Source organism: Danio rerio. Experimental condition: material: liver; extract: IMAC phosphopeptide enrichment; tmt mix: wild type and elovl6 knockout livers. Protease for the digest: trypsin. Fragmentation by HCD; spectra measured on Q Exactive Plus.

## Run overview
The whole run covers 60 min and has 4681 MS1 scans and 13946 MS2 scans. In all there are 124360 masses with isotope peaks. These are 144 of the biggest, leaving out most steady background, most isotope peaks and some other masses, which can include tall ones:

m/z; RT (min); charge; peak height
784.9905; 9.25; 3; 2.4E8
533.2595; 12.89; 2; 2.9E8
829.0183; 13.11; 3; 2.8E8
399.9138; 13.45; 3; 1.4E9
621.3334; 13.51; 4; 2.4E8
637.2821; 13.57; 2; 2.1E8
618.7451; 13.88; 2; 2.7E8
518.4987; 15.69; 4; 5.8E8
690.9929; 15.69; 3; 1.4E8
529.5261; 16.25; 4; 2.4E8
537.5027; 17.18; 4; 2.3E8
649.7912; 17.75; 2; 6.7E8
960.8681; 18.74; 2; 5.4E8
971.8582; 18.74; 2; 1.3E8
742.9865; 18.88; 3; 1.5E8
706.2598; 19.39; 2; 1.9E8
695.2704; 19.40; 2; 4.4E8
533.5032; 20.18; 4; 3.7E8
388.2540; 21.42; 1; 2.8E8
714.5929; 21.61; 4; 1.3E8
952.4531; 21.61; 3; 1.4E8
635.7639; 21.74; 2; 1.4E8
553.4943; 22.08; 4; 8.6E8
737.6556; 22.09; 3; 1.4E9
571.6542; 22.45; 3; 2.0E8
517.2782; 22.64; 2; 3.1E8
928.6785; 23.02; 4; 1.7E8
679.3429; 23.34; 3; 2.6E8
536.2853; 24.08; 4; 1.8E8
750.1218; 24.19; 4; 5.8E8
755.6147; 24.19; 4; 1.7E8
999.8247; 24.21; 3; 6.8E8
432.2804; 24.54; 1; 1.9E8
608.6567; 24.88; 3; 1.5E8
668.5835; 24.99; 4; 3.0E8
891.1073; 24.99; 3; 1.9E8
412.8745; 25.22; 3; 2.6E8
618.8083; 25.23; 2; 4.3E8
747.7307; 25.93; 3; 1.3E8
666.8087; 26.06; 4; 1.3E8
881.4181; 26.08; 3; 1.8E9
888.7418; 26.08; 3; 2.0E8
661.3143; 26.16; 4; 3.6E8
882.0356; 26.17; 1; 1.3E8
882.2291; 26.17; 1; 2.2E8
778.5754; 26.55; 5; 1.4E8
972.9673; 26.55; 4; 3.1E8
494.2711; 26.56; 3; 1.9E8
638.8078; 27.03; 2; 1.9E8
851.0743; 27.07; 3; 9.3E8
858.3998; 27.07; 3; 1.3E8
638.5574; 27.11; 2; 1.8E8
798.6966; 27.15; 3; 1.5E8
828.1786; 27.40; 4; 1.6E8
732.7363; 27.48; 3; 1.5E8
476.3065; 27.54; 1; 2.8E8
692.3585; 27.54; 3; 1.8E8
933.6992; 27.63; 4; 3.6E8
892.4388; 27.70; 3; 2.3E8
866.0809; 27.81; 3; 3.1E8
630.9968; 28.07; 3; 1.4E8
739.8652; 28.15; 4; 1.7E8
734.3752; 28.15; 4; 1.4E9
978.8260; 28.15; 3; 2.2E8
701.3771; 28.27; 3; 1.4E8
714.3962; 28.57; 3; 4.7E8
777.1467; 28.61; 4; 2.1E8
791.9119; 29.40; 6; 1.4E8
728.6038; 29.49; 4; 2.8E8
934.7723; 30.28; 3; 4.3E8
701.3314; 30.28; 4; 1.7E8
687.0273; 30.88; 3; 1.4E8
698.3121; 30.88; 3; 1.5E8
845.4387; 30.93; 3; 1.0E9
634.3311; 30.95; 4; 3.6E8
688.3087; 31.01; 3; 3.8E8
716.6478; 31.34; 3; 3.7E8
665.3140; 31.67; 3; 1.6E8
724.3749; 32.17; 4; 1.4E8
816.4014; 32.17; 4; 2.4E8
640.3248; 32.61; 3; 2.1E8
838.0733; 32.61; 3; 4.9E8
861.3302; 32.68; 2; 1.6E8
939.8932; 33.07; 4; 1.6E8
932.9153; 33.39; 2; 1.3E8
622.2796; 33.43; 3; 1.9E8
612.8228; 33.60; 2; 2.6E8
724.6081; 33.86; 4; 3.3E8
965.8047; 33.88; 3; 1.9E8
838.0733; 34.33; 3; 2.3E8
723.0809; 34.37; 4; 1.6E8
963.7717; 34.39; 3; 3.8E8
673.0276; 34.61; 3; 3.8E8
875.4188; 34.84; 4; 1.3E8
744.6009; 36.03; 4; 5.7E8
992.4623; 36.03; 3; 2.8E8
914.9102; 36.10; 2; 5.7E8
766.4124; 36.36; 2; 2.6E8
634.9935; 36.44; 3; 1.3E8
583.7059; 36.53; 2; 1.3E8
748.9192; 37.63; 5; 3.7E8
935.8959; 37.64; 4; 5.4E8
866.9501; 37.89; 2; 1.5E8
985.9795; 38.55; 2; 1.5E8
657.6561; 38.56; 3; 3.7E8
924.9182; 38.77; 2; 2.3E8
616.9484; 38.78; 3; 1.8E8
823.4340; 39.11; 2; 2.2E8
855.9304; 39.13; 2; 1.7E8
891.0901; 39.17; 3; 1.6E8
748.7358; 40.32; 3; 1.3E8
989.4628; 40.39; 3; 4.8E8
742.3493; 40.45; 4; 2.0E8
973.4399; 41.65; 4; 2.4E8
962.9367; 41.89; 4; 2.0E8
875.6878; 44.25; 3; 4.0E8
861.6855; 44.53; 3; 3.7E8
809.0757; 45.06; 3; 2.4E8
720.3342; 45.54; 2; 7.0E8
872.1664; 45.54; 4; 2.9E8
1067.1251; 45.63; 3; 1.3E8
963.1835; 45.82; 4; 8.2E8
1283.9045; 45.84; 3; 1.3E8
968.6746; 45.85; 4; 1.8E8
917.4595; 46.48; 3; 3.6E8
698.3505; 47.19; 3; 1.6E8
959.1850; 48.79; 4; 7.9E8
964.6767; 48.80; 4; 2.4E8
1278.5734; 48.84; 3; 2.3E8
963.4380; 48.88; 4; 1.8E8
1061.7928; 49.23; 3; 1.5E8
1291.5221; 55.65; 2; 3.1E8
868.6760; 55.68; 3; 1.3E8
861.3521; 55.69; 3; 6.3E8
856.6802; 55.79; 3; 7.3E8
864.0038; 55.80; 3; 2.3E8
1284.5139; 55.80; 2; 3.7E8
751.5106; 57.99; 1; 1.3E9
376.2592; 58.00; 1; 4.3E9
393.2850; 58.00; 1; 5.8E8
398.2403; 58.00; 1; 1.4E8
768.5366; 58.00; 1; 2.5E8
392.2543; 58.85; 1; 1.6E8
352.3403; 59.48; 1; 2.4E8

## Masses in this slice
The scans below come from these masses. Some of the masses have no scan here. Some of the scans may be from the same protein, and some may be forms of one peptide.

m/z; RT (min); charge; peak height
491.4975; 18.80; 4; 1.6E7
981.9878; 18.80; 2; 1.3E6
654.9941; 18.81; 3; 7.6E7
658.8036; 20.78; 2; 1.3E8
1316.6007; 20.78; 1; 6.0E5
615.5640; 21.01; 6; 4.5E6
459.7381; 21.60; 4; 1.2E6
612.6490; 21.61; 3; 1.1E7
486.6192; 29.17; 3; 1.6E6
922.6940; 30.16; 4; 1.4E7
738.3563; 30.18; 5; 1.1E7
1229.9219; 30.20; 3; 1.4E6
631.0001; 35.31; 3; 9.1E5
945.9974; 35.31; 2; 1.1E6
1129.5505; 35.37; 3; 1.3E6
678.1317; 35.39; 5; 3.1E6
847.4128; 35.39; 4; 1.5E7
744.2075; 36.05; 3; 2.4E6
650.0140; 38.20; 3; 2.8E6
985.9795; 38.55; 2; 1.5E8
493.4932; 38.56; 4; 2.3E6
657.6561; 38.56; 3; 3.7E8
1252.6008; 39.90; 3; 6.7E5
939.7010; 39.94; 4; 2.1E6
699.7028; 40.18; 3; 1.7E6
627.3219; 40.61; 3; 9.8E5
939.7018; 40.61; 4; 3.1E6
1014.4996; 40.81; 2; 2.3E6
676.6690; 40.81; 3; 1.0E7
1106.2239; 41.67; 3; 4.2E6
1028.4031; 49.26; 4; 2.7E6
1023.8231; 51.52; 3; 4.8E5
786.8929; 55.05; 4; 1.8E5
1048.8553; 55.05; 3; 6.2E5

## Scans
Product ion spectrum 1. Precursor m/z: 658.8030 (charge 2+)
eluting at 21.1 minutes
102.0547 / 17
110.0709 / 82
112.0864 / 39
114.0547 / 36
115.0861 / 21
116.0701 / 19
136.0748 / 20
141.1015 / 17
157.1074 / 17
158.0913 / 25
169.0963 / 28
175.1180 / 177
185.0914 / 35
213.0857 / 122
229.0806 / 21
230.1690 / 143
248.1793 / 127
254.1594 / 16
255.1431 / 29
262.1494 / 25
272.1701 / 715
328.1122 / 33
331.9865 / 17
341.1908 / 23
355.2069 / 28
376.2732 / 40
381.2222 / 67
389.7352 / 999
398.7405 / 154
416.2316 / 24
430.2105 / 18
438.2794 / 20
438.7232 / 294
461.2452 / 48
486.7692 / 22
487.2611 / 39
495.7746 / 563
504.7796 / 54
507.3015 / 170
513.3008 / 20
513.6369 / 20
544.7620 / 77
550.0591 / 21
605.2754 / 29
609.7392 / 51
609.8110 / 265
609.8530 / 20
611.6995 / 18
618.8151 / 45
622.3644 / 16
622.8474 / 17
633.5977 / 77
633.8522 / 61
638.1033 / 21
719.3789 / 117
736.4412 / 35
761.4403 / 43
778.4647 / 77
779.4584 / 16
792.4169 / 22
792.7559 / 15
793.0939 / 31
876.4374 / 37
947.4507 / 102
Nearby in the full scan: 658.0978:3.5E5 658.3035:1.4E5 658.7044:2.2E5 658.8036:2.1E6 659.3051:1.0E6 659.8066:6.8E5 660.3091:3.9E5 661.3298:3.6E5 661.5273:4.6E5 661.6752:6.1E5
Candidate peptides:
1) [Acetyl]-ADPDPALRS[Phospho]PR (prob. 0.99)
Protein: Cold shock domain containing C2, RNA binding b (csdc2b, A0A0G2KDN7)
Ion assignments: 389.7352 y7-98^2, 272.1701 y2, 495.7746 y9-98^2, 438.7232 y7^2, 609.8110 precursor-98^2, 175.1180 y1, 213.0857 internal DP, 947.4507 b9-98, 778.4647 y7-98, 544.7620 y9^2, 112.0864 Imm-R-17, 876.4374 y7, 114.0547 b1, 185.0914 internal DP-28, 328.1122 internal DPD, 255.1431 y2-17, 605.2754 internal PALRS[Phospho], 169.0963 internal PA, 158.0913 y1-17, 341.1908 y3-98, 229.0806 b2, 438.2794 internal PALR, 430.2105 y7-17^2, 141.1015 internal PA-28, 157.1074 y1-18, 254.1594 y2-18

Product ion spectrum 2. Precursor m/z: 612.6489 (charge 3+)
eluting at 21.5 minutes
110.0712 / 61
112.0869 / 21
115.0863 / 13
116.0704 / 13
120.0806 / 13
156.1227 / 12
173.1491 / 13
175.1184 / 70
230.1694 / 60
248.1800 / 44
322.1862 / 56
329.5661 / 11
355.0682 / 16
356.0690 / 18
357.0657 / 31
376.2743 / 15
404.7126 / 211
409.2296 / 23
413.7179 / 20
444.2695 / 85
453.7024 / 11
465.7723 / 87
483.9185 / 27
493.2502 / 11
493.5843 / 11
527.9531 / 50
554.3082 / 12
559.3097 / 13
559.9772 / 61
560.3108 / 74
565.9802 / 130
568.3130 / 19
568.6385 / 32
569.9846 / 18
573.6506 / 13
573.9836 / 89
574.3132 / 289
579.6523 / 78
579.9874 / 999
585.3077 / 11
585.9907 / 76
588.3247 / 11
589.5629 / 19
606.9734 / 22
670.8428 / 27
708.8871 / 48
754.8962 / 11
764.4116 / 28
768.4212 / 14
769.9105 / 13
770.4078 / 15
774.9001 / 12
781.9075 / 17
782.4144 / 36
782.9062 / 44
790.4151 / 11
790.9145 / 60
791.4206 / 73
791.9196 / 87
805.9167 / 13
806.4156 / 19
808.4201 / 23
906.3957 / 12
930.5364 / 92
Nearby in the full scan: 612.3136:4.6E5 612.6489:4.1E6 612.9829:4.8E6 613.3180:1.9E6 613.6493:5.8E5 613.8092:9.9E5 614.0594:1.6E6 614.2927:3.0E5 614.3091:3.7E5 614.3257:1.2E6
Candidate peptides:
1) [TMT6plex]-NK[TMT6plex]NDGFRGS[Phospho]FR (prob. 0.90)
Protein: Proline-rich Gla (G-carboxyglutamic acid) 4 (transmembrane) (prrg4, Q568L1)
Ion assignments: 579.9874 precursor-98^3, 404.7126 y7-98^2, 930.5364 b4, 465.7723 b4^2, 175.1184 y1, 230.1694 intact tag, 322.1862 y2, 708.8871 b9-98^2, 808.4201 y7-98, 606.9734 precursor-17^3, 112.0869 Imm-R-17, 120.0806 Imm-F, 559.3097 b6-17^2, 906.3957 y7, 453.7024 y7^2

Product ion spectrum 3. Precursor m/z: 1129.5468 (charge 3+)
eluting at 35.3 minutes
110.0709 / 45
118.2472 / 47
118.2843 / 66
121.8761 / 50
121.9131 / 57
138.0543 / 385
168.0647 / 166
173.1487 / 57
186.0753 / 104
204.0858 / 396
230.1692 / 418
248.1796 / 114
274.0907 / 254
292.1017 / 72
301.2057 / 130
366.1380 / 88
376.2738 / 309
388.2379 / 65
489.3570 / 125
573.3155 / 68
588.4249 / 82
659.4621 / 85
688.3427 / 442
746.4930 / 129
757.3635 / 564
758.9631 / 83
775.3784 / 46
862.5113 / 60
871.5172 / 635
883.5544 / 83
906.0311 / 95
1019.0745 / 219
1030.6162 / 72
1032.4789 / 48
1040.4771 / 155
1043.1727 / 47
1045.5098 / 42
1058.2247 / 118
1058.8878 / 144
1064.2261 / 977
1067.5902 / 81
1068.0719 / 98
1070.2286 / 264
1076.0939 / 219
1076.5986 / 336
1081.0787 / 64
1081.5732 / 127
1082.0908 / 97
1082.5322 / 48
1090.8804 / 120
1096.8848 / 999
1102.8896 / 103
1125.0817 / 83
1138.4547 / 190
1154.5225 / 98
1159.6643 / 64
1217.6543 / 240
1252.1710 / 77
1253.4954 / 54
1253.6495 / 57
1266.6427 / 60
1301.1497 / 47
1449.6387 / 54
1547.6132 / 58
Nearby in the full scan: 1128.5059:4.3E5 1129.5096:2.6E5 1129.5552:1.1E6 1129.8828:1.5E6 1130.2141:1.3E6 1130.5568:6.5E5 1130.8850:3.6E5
Candidate peptides:
1) [TMT6plex]-ASGQDS[Phospho]PADNPES[Phospho]PQK[TMT6plex]EFHSAVLK[TMT6plex] (prob. 0.99)
Protein: Alpha-adducin (add1, A0A8M9PQG8)
Ion assignments: 1096.8848 precursor-98^3, 871.5172 y11^2, 757.3635 b6-98, 688.3427 b5, 230.1692 intact tag, 1076.5986 y15-98^2+i, 376.2738 y1, 1217.6543 y18-98^2, 1076.0939 y15-98^2, 1019.0745 y14-98^2, 1138.4547 b9, 1040.4771 b9-98, 301.2057 b1, 746.4930 y5, 489.3570 y2, 1068.0719 y14^2, 1154.5225 b10-98, 906.0311 y12-98^2, 659.4621 y4, 758.9631 y9^2, 1125.0817 y15^2, 883.5544 y6, 588.4249 y3, 1030.6162 y7, 573.3155 b4, 388.2379 b2, 1159.6643 y8, 1266.6427 y18^2, 862.5113 y11-18^2, 1547.6132 b13-98, 1449.6387 b22^2, 1301.1497 y19-98^2, 110.0709 Imm-H

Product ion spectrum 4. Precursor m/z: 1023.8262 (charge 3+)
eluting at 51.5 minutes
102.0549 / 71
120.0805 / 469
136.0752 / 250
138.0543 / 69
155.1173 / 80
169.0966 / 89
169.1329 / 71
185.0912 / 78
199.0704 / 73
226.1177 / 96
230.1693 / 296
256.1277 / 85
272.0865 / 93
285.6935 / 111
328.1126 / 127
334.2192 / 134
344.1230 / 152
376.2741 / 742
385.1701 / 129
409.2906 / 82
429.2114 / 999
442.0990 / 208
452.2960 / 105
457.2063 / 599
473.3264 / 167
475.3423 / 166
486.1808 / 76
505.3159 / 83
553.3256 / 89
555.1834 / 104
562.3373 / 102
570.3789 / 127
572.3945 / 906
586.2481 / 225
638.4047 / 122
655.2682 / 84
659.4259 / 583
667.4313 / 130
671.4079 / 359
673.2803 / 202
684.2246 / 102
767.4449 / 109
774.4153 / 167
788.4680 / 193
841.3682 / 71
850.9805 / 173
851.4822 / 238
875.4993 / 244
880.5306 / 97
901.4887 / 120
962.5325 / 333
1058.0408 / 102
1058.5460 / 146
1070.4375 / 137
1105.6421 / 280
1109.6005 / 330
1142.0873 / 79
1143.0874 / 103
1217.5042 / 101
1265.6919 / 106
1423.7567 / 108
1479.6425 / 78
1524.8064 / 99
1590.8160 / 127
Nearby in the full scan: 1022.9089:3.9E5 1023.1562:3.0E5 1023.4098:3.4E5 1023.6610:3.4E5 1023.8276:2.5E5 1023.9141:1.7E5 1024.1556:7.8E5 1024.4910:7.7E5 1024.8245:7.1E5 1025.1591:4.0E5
Candidate peptides:
1) [TMT6plex]-VGS[Phospho]EEC[Carbamidomethyl]VFYVPDDASPGALEYVK[TMT6plex] (prob. 0.90)
Protein: Protein MTSS 2 isoform X1 (mtss1lb, A0A8M6Z084)
Ion assignments: 376.2741 y1, 120.0805 Imm-F, 230.1693 intact tag, 1105.6421 y8, 136.0752 Imm-Y, 475.3423 y2, 1070.4375 b7, 1590.8160 y13, 328.1126 internal PDD, 638.4047 y3, 767.4449 y4, 1217.5042 b8, 880.5306 y5, 226.1177 internal PGA, 553.3256 y8^2, 256.1277 internal ASP, 1479.6425 b10, 486.1808 internal PDDAS, 102.0549 Imm-E

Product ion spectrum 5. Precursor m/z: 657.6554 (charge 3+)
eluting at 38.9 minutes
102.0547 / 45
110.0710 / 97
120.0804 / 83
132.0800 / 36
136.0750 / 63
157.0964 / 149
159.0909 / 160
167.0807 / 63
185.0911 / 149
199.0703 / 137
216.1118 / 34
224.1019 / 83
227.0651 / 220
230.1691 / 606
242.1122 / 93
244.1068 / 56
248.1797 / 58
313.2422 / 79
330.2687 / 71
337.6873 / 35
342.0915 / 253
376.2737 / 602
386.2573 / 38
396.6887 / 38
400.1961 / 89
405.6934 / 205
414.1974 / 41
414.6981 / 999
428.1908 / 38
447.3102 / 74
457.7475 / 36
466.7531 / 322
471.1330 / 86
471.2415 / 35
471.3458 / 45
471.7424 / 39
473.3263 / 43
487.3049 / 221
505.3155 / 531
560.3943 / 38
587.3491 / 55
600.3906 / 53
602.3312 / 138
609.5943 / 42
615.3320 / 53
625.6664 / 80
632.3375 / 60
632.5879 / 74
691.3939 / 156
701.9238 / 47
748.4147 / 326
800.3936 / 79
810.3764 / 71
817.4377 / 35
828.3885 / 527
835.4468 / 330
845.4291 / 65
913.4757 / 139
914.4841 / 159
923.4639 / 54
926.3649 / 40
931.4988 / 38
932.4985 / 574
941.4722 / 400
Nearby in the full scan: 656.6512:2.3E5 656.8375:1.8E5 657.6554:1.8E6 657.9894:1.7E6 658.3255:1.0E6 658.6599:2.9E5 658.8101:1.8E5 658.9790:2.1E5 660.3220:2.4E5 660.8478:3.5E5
Candidate peptides:
1) [Acetyl]-S[Phospho]DDEK[TMT6plex]LPSGWEK[TMT6plex] (prob. 0.99)
Protein: Peptidyl-prolyl cis-trans isomerase (pin1, Q6PBX1)
Ion assignments: 414.6981 b5-98^2, 230.1691 intact tag, 376.2737 y1, 932.4985 y6, 505.3155 y2, 828.3885 b5-98, 941.4722 b6-98, 835.4468 y5, 748.4147 y4, 466.7531 y6^2, 342.0915 b3-98, 487.3049 y2-18, 227.0651 b2-98, 159.0909 Imm-W, 914.4841 y6-18, 691.3939 y3, 157.0964 internal PS-28, 185.0911 internal PS, 602.3312 internal DEK[TMT6plex], 242.1122 internal PSG, 471.1330 b4-98, 224.1019 internal PSG-18, 167.0807 internal PS-18, 244.1068 internal GW, 600.3906 internal EK[TMT6plex]L, 701.9238 y8^2, 102.0547 Imm-E, 471.3458 internal K[TMT6plex]L, 926.3649 b5, 471.7424 b6-98^2+i, 428.1908 internal PSGW, 457.7475 y6-18^2, 337.6873 y3-17^2, 817.4377 y5-18, 471.2415 b6-98^2, 216.1118 internal GW-28

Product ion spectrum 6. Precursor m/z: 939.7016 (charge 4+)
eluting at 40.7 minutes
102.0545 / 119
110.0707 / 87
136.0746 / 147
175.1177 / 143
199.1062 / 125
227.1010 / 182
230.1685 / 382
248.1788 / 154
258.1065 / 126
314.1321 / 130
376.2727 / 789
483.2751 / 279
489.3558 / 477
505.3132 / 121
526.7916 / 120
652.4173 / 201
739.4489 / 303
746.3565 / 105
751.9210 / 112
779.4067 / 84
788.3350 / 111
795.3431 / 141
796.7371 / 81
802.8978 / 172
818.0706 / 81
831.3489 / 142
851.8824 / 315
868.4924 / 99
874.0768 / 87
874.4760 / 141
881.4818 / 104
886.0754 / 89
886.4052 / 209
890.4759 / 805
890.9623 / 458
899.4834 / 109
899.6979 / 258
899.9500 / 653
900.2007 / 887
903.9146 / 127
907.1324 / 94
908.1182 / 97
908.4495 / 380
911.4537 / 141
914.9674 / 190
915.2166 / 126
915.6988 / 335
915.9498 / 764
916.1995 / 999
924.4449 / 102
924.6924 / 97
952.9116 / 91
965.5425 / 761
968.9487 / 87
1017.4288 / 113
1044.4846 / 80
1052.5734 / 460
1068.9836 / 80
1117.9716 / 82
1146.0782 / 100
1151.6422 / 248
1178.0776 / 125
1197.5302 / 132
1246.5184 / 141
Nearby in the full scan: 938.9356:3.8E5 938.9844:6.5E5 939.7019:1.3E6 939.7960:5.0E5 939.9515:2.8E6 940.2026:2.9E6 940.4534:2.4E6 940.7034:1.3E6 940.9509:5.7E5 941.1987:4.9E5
Candidate peptides:
1) [TMT6plex]-S[Phospho]NSC[Carbamidomethyl]K[TMT6plex]SEEEISDESNQEIVSPESYIK[TMT6plex] (prob. 0.40)
2) [TMT6plex]-SNS[Phospho]C[Carbamidomethyl]K[TMT6plex]SEEEISDESNQEIVSPESYIK[TMT6plex] (prob. 0.40)
3) [TMT6plex]-SNSC[Carbamidomethyl]K[TMT6plex]S[Phospho]EEEISDESNQEIVSPESYIK[TMT6plex] (prob. 0.20)
Same sequence; the site is what is uncertain.
Protein: Eukaryotic translation initiation factor 4eb (eif4eb, Q5RKQ5)
Ion assignments under the best match: 376.2727 y1, 965.5425 y6, 489.3558 y2, 1052.5734 y7, 230.1685 intact tag, 851.8824 b10^2, 739.4489 y4, 483.2751 y6^2, 1151.6422 y8, 652.4173 y3, 802.8978 b10-98^2, 136.0746 Imm-Y, 1246.5184 b17^2, 795.3431 b9^2, 1197.5302 b17-98^2, 314.1321 internal SPE, 526.7916 y7^2, 102.0545 Imm-E, 1017.4288 b13^2, 746.3565 b9-98^2, 868.4924 y5, 952.9116 b12^2, 1117.9716 b15^2, 1068.9836 b15-98^2

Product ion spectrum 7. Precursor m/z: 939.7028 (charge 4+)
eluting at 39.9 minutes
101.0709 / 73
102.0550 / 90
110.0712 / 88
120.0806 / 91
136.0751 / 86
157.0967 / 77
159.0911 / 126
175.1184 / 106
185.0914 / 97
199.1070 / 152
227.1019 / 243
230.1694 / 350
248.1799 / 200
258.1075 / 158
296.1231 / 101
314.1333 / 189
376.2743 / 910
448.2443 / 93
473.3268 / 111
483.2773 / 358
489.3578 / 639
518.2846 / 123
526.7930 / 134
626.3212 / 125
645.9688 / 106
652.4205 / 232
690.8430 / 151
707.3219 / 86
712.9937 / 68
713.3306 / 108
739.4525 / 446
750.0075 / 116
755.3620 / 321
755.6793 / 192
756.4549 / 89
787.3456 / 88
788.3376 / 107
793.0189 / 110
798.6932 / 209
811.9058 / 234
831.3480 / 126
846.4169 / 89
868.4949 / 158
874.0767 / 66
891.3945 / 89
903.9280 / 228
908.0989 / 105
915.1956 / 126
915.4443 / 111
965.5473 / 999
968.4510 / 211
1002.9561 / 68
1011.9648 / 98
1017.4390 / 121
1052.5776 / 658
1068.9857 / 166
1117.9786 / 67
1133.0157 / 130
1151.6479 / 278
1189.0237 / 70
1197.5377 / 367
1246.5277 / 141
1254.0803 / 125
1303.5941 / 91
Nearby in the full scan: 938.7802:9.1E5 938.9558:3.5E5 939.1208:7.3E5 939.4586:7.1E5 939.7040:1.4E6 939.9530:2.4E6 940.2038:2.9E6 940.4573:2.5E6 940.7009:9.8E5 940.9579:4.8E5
Candidate peptides:
1) [TMT6plex]-SNSC[Carbamidomethyl]K[TMT6plex]SEEEIS[Phospho]DESNQEIVSPESYIK[TMT6plex] (prob. 0.99)
Protein: Eukaryotic translation initiation factor 4eb (eif4eb, Q5RKQ5)
Ion assignments: 965.5473 y6, 376.2743 y1, 1052.5776 y7, 489.3578 y2, 739.4525 y4, 1197.5377 b17-98^2, 483.2773 y6^2, 230.1694 intact tag, 755.3620 b9^2, 1151.6479 y8, 227.1019 internal PE, 811.9058 b10^2, 652.4205 y3, 903.9280 b12-98^2, 968.4510 b13-98^2, 314.1333 internal SPE, 1068.9857 b15-98^2, 258.1075 internal QE, 868.4949 y5, 199.1070 internal PE-28, 690.8430 b8^2, 1246.5277 b17^2, 526.7930 y7^2, 1133.0157 b16-98^2, 915.1956 precursor-98^4, 626.3212 b7^2, 1254.0803 b18-98^2, 1017.4390 b13^2, 915.4443 precursor-98^4+i, 296.1231 internal SPE-18, 1011.9648 b14-98^2, 185.0914 internal SP, 102.0550 Imm-E, 846.4169 b11-98^2, 136.0751 Imm-Y, 157.0967 internal SP-28, 101.0709 Imm-Q, 1117.9786 b15^2

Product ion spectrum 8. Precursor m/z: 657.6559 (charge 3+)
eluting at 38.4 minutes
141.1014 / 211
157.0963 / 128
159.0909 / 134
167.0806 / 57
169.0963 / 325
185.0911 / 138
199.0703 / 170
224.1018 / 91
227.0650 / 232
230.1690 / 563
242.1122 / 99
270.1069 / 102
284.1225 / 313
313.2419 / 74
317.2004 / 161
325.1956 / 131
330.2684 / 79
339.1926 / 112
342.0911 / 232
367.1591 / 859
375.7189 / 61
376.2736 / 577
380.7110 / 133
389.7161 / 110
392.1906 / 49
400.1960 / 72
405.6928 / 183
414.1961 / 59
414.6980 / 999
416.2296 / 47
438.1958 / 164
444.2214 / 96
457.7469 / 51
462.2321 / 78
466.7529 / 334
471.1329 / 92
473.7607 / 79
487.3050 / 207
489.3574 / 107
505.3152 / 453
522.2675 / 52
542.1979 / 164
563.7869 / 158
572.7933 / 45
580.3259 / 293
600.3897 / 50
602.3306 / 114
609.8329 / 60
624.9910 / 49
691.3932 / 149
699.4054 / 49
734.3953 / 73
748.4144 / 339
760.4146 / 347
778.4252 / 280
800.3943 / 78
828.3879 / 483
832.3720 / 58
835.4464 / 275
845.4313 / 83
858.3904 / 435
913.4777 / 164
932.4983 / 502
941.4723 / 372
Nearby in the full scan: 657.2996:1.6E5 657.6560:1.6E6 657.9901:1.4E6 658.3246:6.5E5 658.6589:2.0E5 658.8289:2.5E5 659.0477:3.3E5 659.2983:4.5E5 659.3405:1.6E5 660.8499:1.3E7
The same precursor as scan 5. Shared peaks include scan 5's y1, y2, y3, y4, y5, y6 and y6^2.
Candidate peptides:
1) [Acetyl]-S[Phospho]DDEK[TMT6plex]LPSGWEK[TMT6plex] (prob. 0.99)
Protein: Peptidyl-prolyl cis-trans isomerase (pin1, Q6PBX1)
Ion assignments: 414.6980 b5-98^2, 376.2736 y1, 230.1690 intact tag, 932.4983 y6, 828.3879 b5-98, 505.3152 y2, 941.4723 b6-98, 748.4144 y4, 466.7529 y6^2, 835.4464 y5, 227.0650 b2-98, 342.0911 b3-98, 487.3050 y2-18, 691.3932 y3, 185.0911 internal PS, 159.0909 Imm-W, 157.0963 internal PS-28, 602.3306 internal DEK[TMT6plex], 242.1122 internal PSG, 471.1329 b4-98, 224.1018 internal PSG-18, 167.0806 internal PS-18, 457.7469 y6-18^2, 600.3897 internal EK[TMT6plex]L, 624.9910 precursor-98^3

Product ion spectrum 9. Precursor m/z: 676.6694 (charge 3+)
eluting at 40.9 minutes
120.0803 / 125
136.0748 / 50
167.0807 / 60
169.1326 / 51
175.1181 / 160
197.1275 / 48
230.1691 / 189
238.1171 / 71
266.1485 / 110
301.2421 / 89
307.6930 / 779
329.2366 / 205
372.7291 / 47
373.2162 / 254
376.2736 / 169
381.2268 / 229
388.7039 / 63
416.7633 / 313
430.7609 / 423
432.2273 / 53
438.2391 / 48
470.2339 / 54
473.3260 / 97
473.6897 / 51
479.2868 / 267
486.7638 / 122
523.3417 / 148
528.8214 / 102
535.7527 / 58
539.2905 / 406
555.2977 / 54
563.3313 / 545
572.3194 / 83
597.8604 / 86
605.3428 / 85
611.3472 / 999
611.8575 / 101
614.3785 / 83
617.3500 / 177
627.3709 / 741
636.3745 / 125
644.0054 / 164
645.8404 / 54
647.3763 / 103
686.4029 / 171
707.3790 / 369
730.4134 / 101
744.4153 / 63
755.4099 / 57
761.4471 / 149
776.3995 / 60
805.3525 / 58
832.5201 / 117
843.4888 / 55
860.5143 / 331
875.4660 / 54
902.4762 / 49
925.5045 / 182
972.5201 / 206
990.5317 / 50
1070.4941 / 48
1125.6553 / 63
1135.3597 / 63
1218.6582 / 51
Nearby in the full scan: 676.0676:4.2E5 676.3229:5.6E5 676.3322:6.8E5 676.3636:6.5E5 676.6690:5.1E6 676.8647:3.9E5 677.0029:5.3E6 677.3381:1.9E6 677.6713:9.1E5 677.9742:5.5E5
Candidate peptides:
1) [TMT6plex]-RIDFVPVS[Phospho]PAPS[Phospho]PTR (prob. 0.98)
Protein: Protein FAM122B isoform X1 (pabir2, A0A8M2BKI5)
Ion assignments: 307.6930 b3^2, 563.3313 b8-98^2, 430.7609 b5^2, 539.2905 y5-98, 707.3790 y7-98, 860.5143 b5, 479.2868 b6^2, 373.2162 y3, 381.2268 b4^2, 230.1691 intact tag, 644.0054 precursor-98^3, 175.1181 y1, 761.4471 b4, 120.0803 Imm-F, 832.5201 a5, 266.1485 internal PAP, 647.3763 b10-98^2, 528.8214 b7^2, 611.8575 b9-98^2, 614.3785 b3, 744.4153 b4-17, 1125.6553 b8-98, 535.7527 y10-98^2, 805.3525 y7, 843.4888 b5-17, 169.1326 internal VP-28, 197.1275 internal VP, 1070.4941 y10-98

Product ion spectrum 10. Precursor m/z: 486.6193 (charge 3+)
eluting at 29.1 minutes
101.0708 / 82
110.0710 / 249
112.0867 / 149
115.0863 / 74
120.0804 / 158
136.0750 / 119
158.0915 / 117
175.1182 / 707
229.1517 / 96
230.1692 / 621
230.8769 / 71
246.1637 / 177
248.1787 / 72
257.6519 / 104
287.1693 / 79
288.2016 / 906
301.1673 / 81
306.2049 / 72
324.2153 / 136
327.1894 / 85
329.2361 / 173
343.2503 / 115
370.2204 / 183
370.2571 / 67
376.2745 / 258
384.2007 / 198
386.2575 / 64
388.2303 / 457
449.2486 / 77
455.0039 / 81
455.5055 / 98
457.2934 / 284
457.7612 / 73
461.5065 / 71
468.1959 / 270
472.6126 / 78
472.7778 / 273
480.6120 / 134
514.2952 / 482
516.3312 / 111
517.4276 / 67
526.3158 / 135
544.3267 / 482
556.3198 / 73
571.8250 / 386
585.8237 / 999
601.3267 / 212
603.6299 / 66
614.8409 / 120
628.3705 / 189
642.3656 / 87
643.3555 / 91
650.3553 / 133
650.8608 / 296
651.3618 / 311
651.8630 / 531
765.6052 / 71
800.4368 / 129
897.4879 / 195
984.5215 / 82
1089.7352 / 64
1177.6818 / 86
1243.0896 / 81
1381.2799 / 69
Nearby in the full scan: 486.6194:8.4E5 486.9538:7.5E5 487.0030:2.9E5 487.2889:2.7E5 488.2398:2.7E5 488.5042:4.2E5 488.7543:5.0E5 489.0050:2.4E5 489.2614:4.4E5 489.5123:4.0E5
Candidate peptides:
1) [TMT6plex]-VQSPFRPELR (prob. 0.99)
Protein: Ribosomal protein S6 kinase (rps6ka4, A0A8M2BCZ3)
Ion assignments: 585.8237 b8^2, 288.2016 y2, 175.1182 y1, 230.1692 intact tag, 514.2952 y4, 544.3267 b3, 457.2934 b2, 472.7778 b6^2, 897.4879 y7-17, 329.2361 b1, 120.0804 Imm-F, 112.0867 Imm-R-17, 526.3158 b3-18, 480.6120 precursor-18^3, 800.4368 y6-17, 158.0915 y1-17, 516.3312 a3, 257.6519 y4^2, 642.3656 b9^2, 327.1894 y5-17^2, 984.5215 y8-17, 101.0708 Imm-Q, 449.2486 y7-17^2, 457.7612 y7^2

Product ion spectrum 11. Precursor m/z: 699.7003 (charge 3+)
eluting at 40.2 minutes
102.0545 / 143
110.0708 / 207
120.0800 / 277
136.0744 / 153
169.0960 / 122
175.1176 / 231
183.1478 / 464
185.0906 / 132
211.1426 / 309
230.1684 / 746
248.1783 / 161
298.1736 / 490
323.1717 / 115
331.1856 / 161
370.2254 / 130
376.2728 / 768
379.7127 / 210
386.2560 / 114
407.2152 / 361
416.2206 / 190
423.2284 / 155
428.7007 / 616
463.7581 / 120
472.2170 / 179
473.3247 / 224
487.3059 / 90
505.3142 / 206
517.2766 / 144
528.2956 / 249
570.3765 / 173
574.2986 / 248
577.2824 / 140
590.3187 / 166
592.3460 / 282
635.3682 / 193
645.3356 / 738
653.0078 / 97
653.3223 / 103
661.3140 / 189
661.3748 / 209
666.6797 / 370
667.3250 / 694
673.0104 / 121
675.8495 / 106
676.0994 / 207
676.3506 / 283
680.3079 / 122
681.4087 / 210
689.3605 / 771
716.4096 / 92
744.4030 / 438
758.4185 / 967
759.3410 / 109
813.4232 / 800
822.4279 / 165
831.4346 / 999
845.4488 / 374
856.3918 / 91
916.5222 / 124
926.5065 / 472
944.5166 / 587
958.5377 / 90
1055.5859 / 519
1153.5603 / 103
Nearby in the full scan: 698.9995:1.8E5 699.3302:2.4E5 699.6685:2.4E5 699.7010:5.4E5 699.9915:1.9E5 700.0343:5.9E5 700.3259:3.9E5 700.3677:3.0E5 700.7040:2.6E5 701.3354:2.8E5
Candidate peptides:
1) [TMT6plex]-SAEGAVSLPISPS[Phospho]SEK[TMT6plex] (prob. 0.90)
2) [TMT6plex]-SAEGAVSLPISPSS[Phospho]EK[TMT6plex] (prob. 0.05)
Same sequence; the site is what is uncertain.
Protein: Solute carrier family 2, facilitated glucose transporter member 3 isoform X1 (slc2a3b, A0AC58HJ95)
Ion assignments under the best match: 831.4346 b7, 758.4185 y5-98, 813.4232 b7-18, 376.2728 y1, 230.1684 intact tag, 645.3356 b5, 428.7007 y5^2, 944.5166 b8, 1055.5859 y8-98, 298.1736 internal SLP, 926.5065 b8-18, 183.1478 internal LP-28, 744.4030 b6, 845.4488 y6-98, 211.1426 internal LP, 592.3460 y3, 528.2956 y8-98^2, 574.2986 b4, 379.7127 y5-98^2, 505.3142 y2, 472.2170 y6^2, 331.1856 y4-98^2, 423.2284 y6-98^2, 517.2766 b3, 102.0545 Imm-E, 577.2824 y8^2, 185.0906 internal SP, 370.2254 b2-18, 916.5222 a8, 759.3410 y4, 1153.5603 y8, 716.4096 a6, 856.3918 y5, 487.3059 y2-18, 958.5377 y7-98

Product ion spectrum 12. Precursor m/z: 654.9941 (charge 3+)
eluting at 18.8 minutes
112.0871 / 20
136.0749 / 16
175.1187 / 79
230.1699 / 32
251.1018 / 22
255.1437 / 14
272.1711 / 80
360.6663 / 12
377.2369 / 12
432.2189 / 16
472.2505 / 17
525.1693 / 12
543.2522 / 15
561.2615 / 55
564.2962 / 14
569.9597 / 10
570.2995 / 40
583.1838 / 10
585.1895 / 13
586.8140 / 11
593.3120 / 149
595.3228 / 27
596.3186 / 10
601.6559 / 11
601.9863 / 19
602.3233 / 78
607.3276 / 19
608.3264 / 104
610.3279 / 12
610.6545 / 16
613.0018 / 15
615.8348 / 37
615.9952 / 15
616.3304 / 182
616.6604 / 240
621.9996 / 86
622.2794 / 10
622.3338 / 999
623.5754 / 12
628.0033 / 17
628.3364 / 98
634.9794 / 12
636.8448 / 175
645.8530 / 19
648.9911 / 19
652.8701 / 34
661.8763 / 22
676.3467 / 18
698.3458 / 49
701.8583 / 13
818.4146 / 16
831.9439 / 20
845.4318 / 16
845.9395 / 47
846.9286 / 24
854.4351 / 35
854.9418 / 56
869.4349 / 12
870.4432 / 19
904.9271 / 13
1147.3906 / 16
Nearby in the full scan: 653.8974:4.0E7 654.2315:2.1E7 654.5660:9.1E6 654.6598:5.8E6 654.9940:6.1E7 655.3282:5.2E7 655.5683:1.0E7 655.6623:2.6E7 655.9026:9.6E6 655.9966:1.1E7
Candidate peptides:
1) [TMT6plex]-FTDT[Phospho]RK[TMT6plex]DEQER (prob. 0.98)
Protein: Elongation factor 2b (eef2b, Q6P3J5)
Ion assignments: 622.3338 precursor-98^3, 636.8448 y8-98^2, 593.3120 b3, 175.1187 y1, 561.2615 y4, 845.9395 b10-98^2, 652.8701 b7-98^2, 230.1699 intact tag, 595.3228 y7^2, 112.0871 Imm-R-17, 648.9911 precursor-18^3, 676.3467 b4-98, 432.2189 y3, 543.2522 y4-18, 701.8583 b7^2, 377.2369 b1, 586.8140 y7-17^2

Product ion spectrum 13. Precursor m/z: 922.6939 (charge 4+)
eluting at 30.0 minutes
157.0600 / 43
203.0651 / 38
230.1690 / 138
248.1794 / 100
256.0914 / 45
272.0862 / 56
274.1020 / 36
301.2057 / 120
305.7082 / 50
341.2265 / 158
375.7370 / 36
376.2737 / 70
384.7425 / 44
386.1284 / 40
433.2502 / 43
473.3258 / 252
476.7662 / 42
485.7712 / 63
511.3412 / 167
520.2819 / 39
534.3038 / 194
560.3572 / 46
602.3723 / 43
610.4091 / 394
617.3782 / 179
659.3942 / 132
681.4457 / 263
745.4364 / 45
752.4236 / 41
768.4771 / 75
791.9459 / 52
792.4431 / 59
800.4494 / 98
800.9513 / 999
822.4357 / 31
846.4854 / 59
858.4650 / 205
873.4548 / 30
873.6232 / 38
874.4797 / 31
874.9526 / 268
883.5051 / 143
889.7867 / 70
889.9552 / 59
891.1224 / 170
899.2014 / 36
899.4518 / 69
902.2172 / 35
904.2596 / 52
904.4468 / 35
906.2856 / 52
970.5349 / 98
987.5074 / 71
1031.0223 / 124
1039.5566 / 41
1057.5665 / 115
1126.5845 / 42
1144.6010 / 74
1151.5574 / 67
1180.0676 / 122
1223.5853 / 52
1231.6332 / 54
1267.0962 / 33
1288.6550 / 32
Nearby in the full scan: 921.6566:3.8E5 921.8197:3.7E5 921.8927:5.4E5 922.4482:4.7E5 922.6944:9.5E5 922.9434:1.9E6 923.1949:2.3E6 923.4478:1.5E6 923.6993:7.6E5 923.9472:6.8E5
Candidate peptides:
1) [TMT6plex]-APLVASDSSSSGGS[Phospho]DSEEDPGENK[TMT6plex]TQGSPK[TMT6plex] (prob. 0.85)
2) [TMT6plex]-APLVASDSSSSGGSDS[Phospho]EEDPGENK[TMT6plex]TQGSPK[TMT6plex] (prob. 0.15)
Same sequence; the site is what is uncertain.
Protein: Protein phosphatase 6, regulatory subunit 2a (ppp6r2a, Q5RGI5)
Ion assignments under the best match: 800.9513 y11^2, 610.4091 b4, 681.4457 b5, 473.3258 y2, 858.4650 y12^2, 534.3038 y11^3, 617.3782 y4, 511.3412 b3, 883.5051 b7, 230.1690 intact tag, 659.3942 y8^2, 1031.0223 y15^2, 1180.0676 y19-98^2, 301.2057 b1, 1057.5665 b9, 970.5349 b8, 768.4771 b6, 1144.6010 b10, 987.5074 y14^2, 376.2737 y1, 1151.5574 y18-98^2, 792.4431 y11-17^2, 846.4854 y6, 1231.6332 b11, 1223.5853 y20-98^2, 791.9459 y11-18^2, 560.3572 y3, 256.0914 internal ASD-18, 745.4364 y5, 602.3723 y7^2, 1126.5845 b10-18, 752.4236 y10^2, 1039.5566 b9-18, 203.0651 internal SD, 274.1020 internal ASD, 1267.0962 y21-98^2, 1288.6550 b12

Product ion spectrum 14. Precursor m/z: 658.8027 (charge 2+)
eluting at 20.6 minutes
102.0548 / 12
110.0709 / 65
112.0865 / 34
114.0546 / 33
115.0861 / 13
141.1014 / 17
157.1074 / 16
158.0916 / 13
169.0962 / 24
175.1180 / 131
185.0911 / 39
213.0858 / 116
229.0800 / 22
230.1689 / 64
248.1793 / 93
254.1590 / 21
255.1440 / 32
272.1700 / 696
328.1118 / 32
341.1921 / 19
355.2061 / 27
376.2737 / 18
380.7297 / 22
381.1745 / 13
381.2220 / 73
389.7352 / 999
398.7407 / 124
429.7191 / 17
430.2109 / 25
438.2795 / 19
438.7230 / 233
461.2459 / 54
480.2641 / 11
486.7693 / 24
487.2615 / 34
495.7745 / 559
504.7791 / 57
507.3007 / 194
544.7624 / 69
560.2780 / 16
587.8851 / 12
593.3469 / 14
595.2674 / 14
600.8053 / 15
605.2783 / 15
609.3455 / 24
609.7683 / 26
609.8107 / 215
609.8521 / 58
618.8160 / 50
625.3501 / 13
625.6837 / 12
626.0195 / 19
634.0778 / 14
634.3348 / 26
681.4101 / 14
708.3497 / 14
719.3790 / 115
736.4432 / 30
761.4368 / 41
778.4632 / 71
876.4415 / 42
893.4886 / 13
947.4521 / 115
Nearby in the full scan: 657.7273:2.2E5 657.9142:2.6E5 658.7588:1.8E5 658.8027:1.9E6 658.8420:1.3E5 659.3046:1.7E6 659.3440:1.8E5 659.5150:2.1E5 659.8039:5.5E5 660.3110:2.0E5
Same precursor as scan 1. Shared peaks include scan 1's b1, b2, y1, y2, y7, y7^2 and y9^2.
Candidate peptides:
1) [Acetyl]-ADPDPALRS[Phospho]PR (prob. 0.99)
Protein: Cold shock domain containing C2, RNA binding b (csdc2b, A0A0G2KDN7)
Ion assignments: 389.7352 y7-98^2, 272.1700 y2, 495.7745 y9-98^2, 438.7230 y7^2, 609.8107 precursor-98^2, 175.1180 y1, 213.0858 internal DP, 947.4521 b9-98, 778.4632 y7-98, 544.7624 y9^2, 876.4415 y7, 185.0911 internal DP-28, 112.0865 Imm-R-17, 114.0546 b1, 255.1440 y2-17, 328.1118 internal DPD, 430.2109 y7-17^2, 169.0962 internal PA, 229.0800 b2, 254.1590 y2-18, 341.1921 y3-98, 438.2795 internal PALR, 141.1014 internal PA-28, 429.7191 y7-18^2, 157.1074 y1-18, 605.2783 internal PALRS[Phospho], 595.2674 y4, 708.3497 y5, 681.4101 y6-98, 893.4886 y8-98, 158.0916 y1-17, 381.1745 internal PDPA

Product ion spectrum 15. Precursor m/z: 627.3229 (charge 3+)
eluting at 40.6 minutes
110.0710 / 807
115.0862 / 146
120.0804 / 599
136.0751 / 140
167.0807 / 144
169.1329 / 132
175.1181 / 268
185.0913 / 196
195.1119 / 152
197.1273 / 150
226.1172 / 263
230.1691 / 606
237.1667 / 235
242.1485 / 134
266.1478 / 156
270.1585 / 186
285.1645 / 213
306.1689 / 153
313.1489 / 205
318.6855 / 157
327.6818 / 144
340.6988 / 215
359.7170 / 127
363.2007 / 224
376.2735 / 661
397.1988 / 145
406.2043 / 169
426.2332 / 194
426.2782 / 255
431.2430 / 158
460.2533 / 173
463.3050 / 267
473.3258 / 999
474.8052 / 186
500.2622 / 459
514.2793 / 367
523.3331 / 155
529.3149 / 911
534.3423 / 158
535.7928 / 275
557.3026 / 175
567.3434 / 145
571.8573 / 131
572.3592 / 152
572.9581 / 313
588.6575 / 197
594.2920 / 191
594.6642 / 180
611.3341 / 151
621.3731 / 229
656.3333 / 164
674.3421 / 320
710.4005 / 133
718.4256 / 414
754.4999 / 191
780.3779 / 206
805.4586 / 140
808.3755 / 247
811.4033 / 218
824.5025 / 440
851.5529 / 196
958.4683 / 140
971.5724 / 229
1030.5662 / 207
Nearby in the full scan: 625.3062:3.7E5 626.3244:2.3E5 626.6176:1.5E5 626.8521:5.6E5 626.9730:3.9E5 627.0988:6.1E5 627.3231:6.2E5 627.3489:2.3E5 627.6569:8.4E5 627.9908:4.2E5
Candidate peptides:
1) [TMT6plex]-IADVPVFHS[Phospho]STLER (prob. 0.55)
2) [TMT6plex]-IADVPVFHSS[Phospho]TLER (prob. 0.25)
3) [TMT6plex]-IADVPVFHSST[Phospho]LER (prob. 0.10)
Same sequence; the site is what is uncertain.
Protein: Angiomotin (amot, A0A8M2BL72)
Ion assignments under the best match: 529.3149 b3, 110.0710 Imm-H, 230.1691 intact tag, 120.0804 Imm-F, 824.5025 b6, 674.3421 y6-98, 175.1181 y1, 971.5724 b7, 811.4033 y7-98, 594.6642 precursor-98^3, 406.2043 y7-98^2, 958.4683 y8-98

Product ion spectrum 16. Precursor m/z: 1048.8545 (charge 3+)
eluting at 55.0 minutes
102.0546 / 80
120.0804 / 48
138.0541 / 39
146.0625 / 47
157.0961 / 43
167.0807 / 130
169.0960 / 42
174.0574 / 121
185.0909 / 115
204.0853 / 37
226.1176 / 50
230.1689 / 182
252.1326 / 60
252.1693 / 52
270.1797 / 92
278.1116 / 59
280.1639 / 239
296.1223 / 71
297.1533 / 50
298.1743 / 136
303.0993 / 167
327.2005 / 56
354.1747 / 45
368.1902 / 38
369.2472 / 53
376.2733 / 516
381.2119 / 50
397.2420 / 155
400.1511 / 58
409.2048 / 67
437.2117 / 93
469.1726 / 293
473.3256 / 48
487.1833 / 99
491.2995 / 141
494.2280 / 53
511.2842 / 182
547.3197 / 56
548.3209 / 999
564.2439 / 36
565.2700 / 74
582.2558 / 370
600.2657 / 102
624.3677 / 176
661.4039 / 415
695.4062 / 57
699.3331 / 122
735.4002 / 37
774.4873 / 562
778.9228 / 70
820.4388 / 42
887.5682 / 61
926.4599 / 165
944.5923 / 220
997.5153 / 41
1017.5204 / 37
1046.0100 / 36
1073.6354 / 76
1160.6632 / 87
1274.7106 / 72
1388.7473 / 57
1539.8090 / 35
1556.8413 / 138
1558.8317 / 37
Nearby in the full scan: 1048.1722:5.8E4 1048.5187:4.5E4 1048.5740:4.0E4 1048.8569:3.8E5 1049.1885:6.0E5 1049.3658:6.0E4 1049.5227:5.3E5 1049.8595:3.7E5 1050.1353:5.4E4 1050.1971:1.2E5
Candidate peptides:
1) [Acetyl]-MEPSIVNIAGPAANT[Phospho]PANNSEGILIGDK[TMT6plex] (prob. 0.99)
Protein: Cyclin-L1a (ccnl1a, A4QP43)
Ion assignments: 548.3209 y3, 774.4873 y5, 376.2733 y1, 661.4039 y4, 582.2558 b5-18, 469.1726 b4-18, 280.1639 internal PSI-18, 944.5923 y7, 230.1689 intact tag, 511.2842 internal PSIVN, 624.3677 internal PSIVNI, 303.0993 b2, 926.4599 b8, 397.2420 internal PSIV, 491.2995 y2, 1556.8413 y13, 298.1743 internal PSI, 167.0807 internal PS-18, 699.3331 b6, 174.0574 b1, 185.0909 internal PS, 600.2657 b5, 487.1833 b4, 1160.6632 y9, 102.0546 Imm-E, 1073.6354 y8, 1274.7106 y10, 778.9228 y13^2, 887.5682 y6, 400.1511 b3, 1388.7473 y11, 327.2005 internal IVN, 226.1176 internal AGP, 297.1533 internal AGPA, 146.0625 a1, 354.1747 internal PAAN, 157.0961 internal PS-28, 169.0960 internal PA, 820.4388 y14-98^2, 1046.0100 y18^2, 1539.8090 y13-17

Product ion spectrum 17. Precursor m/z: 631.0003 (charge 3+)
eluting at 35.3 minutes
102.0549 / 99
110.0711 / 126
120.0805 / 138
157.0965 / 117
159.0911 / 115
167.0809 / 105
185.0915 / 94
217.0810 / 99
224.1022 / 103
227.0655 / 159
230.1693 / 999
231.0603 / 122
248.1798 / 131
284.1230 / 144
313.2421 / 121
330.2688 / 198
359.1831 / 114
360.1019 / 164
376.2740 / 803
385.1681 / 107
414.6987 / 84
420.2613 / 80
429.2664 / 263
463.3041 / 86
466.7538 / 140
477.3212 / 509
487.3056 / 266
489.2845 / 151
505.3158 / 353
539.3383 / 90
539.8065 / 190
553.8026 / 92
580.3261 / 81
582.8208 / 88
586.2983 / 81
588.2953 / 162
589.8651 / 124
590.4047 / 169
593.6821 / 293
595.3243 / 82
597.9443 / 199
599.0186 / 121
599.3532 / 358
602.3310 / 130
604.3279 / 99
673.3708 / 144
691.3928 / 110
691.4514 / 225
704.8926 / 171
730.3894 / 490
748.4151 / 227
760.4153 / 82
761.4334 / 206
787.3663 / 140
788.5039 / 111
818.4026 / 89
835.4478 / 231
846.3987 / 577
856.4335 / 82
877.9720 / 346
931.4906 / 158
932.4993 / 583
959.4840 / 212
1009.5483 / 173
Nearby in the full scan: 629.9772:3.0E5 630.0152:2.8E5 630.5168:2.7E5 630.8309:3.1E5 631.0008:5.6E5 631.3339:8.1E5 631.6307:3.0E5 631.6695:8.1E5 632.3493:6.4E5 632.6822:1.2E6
Relative to scan 5, this peptide measures about 79.97 Da lighter. Recurring here: that scan's y1, y2, y3, y4, y5, y6 and y6^2. Moved by the same mass: scan 5's b5 to 846.3987.
Candidate peptides:
1) [Acetyl]-SDDEK[TMT6plex]LPSGWEK[TMT6plex] (prob. 0.99)
Protein: Peptidyl-prolyl cis-trans isomerase (pin1, Q6PBX1)
Ion assignments: 230.1693 intact tag, 376.2740 y1, 932.4993 y6, 846.3987 b5, 505.3158 y2, 487.3056 y2-18, 835.4478 y5, 748.4151 y4, 959.4840 b6, 360.1019 b3, 227.0655 b2-18, 931.4906 a6, 466.7538 y6^2, 602.3310 internal DEK[TMT6plex], 159.0911 Imm-W, 691.3928 y3, 102.0549 a1, 217.0810 a2, 818.4026 a5, 414.6987 b5-18^2

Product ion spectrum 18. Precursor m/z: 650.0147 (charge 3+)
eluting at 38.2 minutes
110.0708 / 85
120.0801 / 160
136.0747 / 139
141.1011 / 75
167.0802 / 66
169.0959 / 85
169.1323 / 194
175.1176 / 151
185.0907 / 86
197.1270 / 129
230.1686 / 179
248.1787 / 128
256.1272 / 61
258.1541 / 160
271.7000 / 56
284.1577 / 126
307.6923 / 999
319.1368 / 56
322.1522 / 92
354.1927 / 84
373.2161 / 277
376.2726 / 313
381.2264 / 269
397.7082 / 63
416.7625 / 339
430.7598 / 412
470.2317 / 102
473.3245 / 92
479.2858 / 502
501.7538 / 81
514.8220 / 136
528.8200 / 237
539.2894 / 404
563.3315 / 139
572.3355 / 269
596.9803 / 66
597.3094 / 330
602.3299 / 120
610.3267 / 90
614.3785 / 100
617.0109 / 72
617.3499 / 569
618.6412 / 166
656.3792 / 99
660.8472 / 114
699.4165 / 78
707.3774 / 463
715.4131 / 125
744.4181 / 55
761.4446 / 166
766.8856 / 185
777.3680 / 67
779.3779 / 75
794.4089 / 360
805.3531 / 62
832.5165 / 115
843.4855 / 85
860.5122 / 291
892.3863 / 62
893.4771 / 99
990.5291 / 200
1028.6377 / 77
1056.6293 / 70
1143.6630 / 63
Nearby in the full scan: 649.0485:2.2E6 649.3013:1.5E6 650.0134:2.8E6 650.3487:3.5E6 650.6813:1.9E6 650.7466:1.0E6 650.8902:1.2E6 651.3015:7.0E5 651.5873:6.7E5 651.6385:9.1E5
Against scan 9, this peptide measures about 79.96 Da lighter. The peaks in common include scan 9's b4^2, b5, b5^2, b6^2, b7^2, y1, y3 and y7.
Candidate peptides:
1) [TMT6plex]-RIDFVPVSPAPS[Phospho]PTR (prob. 0.90)
2) [TMT6plex]-RIDFVPVSPAPSPT[Phospho]R (prob. 0.05)
Same sequence; the site is what is uncertain.
Protein: Protein FAM122B isoform X1 (pabir2, A0A8M2BKI5)
Ion assignments under the best match: 307.6923 b3^2, 617.3499 precursor-98^3, 479.2858 b6^2, 707.3774 y7-98, 430.7598 b5^2, 539.2894 y5-98, 794.4089 y8-98, 860.5122 b5, 373.2161 y3, 381.2264 b4^2, 572.3355 b8^2, 528.8200 b7^2, 990.5291 y10-98, 169.1323 internal VP-28, 230.1686 intact tag, 761.4446 b4, 258.1541 y2-18, 120.0801 Imm-F, 175.1176 y1, 563.3315 b8-18^2, 197.1270 internal VP, 284.1577 internal PVS, 832.5165 a5, 614.3785 b3, 893.4771 y9-98, 656.3792 b10^2, 610.3267 y6-98, 185.0907 internal SP, 169.0959 internal PA, 843.4855 b5-17, 354.1927 y7-98^2, 1028.6377 a7, 141.1011 internal PA-28, 1056.6293 b7, 167.0802 internal SP-18, 1143.6630 b8, 397.7082 y8-98^2, 805.3531 y7, 892.3863 y8, 256.1272 internal SPA, 319.1368 y5^2, 744.4181 b4-17

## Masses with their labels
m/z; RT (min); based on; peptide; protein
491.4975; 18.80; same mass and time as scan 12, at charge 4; [TMT6plex]-FTDT[Phospho]RK[TMT6plex]DEQER; eef2b
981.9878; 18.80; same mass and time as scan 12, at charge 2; [TMT6plex]-FTDT[Phospho]RK[TMT6plex]DEQER; eef2b
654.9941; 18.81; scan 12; [TMT6plex]-FTDT[Phospho]RK[TMT6plex]DEQER; eef2b
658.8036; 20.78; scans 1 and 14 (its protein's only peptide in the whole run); [Acetyl]-ADPDPALRS[Phospho]PR; csdc2b (rests on one peptide)
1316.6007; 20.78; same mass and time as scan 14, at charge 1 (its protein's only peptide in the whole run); [Acetyl]-ADPDPALRS[Phospho]PR; csdc2b (rests on one peptide)
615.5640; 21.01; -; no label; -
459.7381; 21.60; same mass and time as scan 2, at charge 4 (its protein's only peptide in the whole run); [TMT6plex]-NK[TMT6plex]NDGFRGS[Phospho]FR; prrg4 (rests on one peptide)
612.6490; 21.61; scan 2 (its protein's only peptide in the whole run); [TMT6plex]-NK[TMT6plex]NDGFRGS[Phospho]FR; prrg4 (rests on one peptide)
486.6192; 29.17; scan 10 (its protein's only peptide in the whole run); [TMT6plex]-VQSPFRPELR; rps6ka4 (rests on one peptide)
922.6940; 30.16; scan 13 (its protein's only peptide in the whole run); [TMT6plex]-APLVASDSSSSGGS[Phospho]DSEEDPGENK[TMT6plex]TQGSPK[TMT6plex] (site uncertain); ppp6r2a (rests on one peptide)
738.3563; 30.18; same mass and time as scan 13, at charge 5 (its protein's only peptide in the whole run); [TMT6plex]-APLVASDSSSSGGS[Phospho]DSEEDPGENK[TMT6plex]TQGSPK[TMT6plex] (site uncertain); ppp6r2a (rests on one peptide)
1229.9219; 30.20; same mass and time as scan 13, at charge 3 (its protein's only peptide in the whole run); [TMT6plex]-APLVASDSSSSGGS[Phospho]DSEEDPGENK[TMT6plex]TQGSPK[TMT6plex] (site uncertain); ppp6r2a (rests on one peptide)
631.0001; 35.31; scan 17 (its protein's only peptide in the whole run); [Acetyl]-SDDEK[TMT6plex]LPSGWEK[TMT6plex]; pin1 (rests on one peptide)
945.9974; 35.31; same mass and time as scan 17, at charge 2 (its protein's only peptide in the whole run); [Acetyl]-SDDEK[TMT6plex]LPSGWEK[TMT6plex]; pin1 (rests on one peptide)
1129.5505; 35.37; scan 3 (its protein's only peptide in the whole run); [TMT6plex]-ASGQDS[Phospho]PADNPES[Phospho]PQK[TMT6plex]EFHSAVLK[TMT6plex]; add1 (rests on one peptide)
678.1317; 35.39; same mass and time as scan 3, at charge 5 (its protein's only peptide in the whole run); [TMT6plex]-ASGQDS[Phospho]PADNPES[Phospho]PQK[TMT6plex]EFHSAVLK[TMT6plex]; add1 (rests on one peptide)
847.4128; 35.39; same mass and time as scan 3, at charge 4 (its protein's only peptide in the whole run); [TMT6plex]-ASGQDS[Phospho]PADNPES[Phospho]PQK[TMT6plex]EFHSAVLK[TMT6plex]; add1 (rests on one peptide)
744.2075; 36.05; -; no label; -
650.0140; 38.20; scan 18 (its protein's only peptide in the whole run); [TMT6plex]-RIDFVPVSPAPS[Phospho]PTR (site uncertain); pabir2 (rests on one peptide)
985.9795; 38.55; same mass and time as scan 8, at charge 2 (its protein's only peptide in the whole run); [Acetyl]-S[Phospho]DDEK[TMT6plex]LPSGWEK[TMT6plex]; pin1 (rests on one peptide)
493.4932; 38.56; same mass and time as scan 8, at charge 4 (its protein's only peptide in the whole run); [Acetyl]-S[Phospho]DDEK[TMT6plex]LPSGWEK[TMT6plex]; pin1 (rests on one peptide)
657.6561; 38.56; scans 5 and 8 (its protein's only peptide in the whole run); [Acetyl]-S[Phospho]DDEK[TMT6plex]LPSGWEK[TMT6plex]; pin1 (rests on one peptide)
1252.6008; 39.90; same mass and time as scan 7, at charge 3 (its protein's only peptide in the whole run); [TMT6plex]-SNSC[Carbamidomethyl]K[TMT6plex]SEEEIS[Phospho]DESNQEIVSPESYIK[TMT6plex]; eif4eb (rests on one peptide)
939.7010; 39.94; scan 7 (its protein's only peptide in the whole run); [TMT6plex]-SNSC[Carbamidomethyl]K[TMT6plex]SEEEIS[Phospho]DESNQEIVSPESYIK[TMT6plex]; eif4eb (rests on one peptide)
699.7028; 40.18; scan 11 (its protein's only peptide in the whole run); [TMT6plex]-SAEGAVSLPISPS[Phospho]SEK[TMT6plex] (site uncertain); slc2a3b (rests on one peptide)
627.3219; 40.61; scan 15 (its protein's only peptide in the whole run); [TMT6plex]-IADVPVFHS[Phospho]STLER (site uncertain); amot (rests on one peptide)
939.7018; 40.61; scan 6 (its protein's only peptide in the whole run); [TMT6plex]-S[Phospho]NSC[Carbamidomethyl]K[TMT6plex]SEEEISDESNQEIVSPESYIK[TMT6plex] (site uncertain); eif4eb (rests on one peptide)
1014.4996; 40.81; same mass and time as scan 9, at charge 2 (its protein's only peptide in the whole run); [TMT6plex]-RIDFVPVS[Phospho]PAPS[Phospho]PTR; pabir2 (rests on one peptide)
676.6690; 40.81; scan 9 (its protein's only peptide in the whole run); [TMT6plex]-RIDFVPVS[Phospho]PAPS[Phospho]PTR; pabir2 (rests on one peptide)
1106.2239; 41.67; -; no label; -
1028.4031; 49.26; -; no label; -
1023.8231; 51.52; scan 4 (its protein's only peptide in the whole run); [TMT6plex]-VGS[Phospho]EEC[Carbamidomethyl]VFYVPDDASPGALEYVK[TMT6plex]; mtss1lb (rests on one peptide)
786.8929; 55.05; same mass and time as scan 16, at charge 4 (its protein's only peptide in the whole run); [Acetyl]-MEPSIVNIAGPAANT[Phospho]PANNSEGILIGDK[TMT6plex]; ccnl1a (rests on one peptide)
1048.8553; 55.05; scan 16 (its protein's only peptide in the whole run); [Acetyl]-MEPSIVNIAGPAANT[Phospho]PANNSEGILIGDK[TMT6plex]; ccnl1a (rests on one peptide)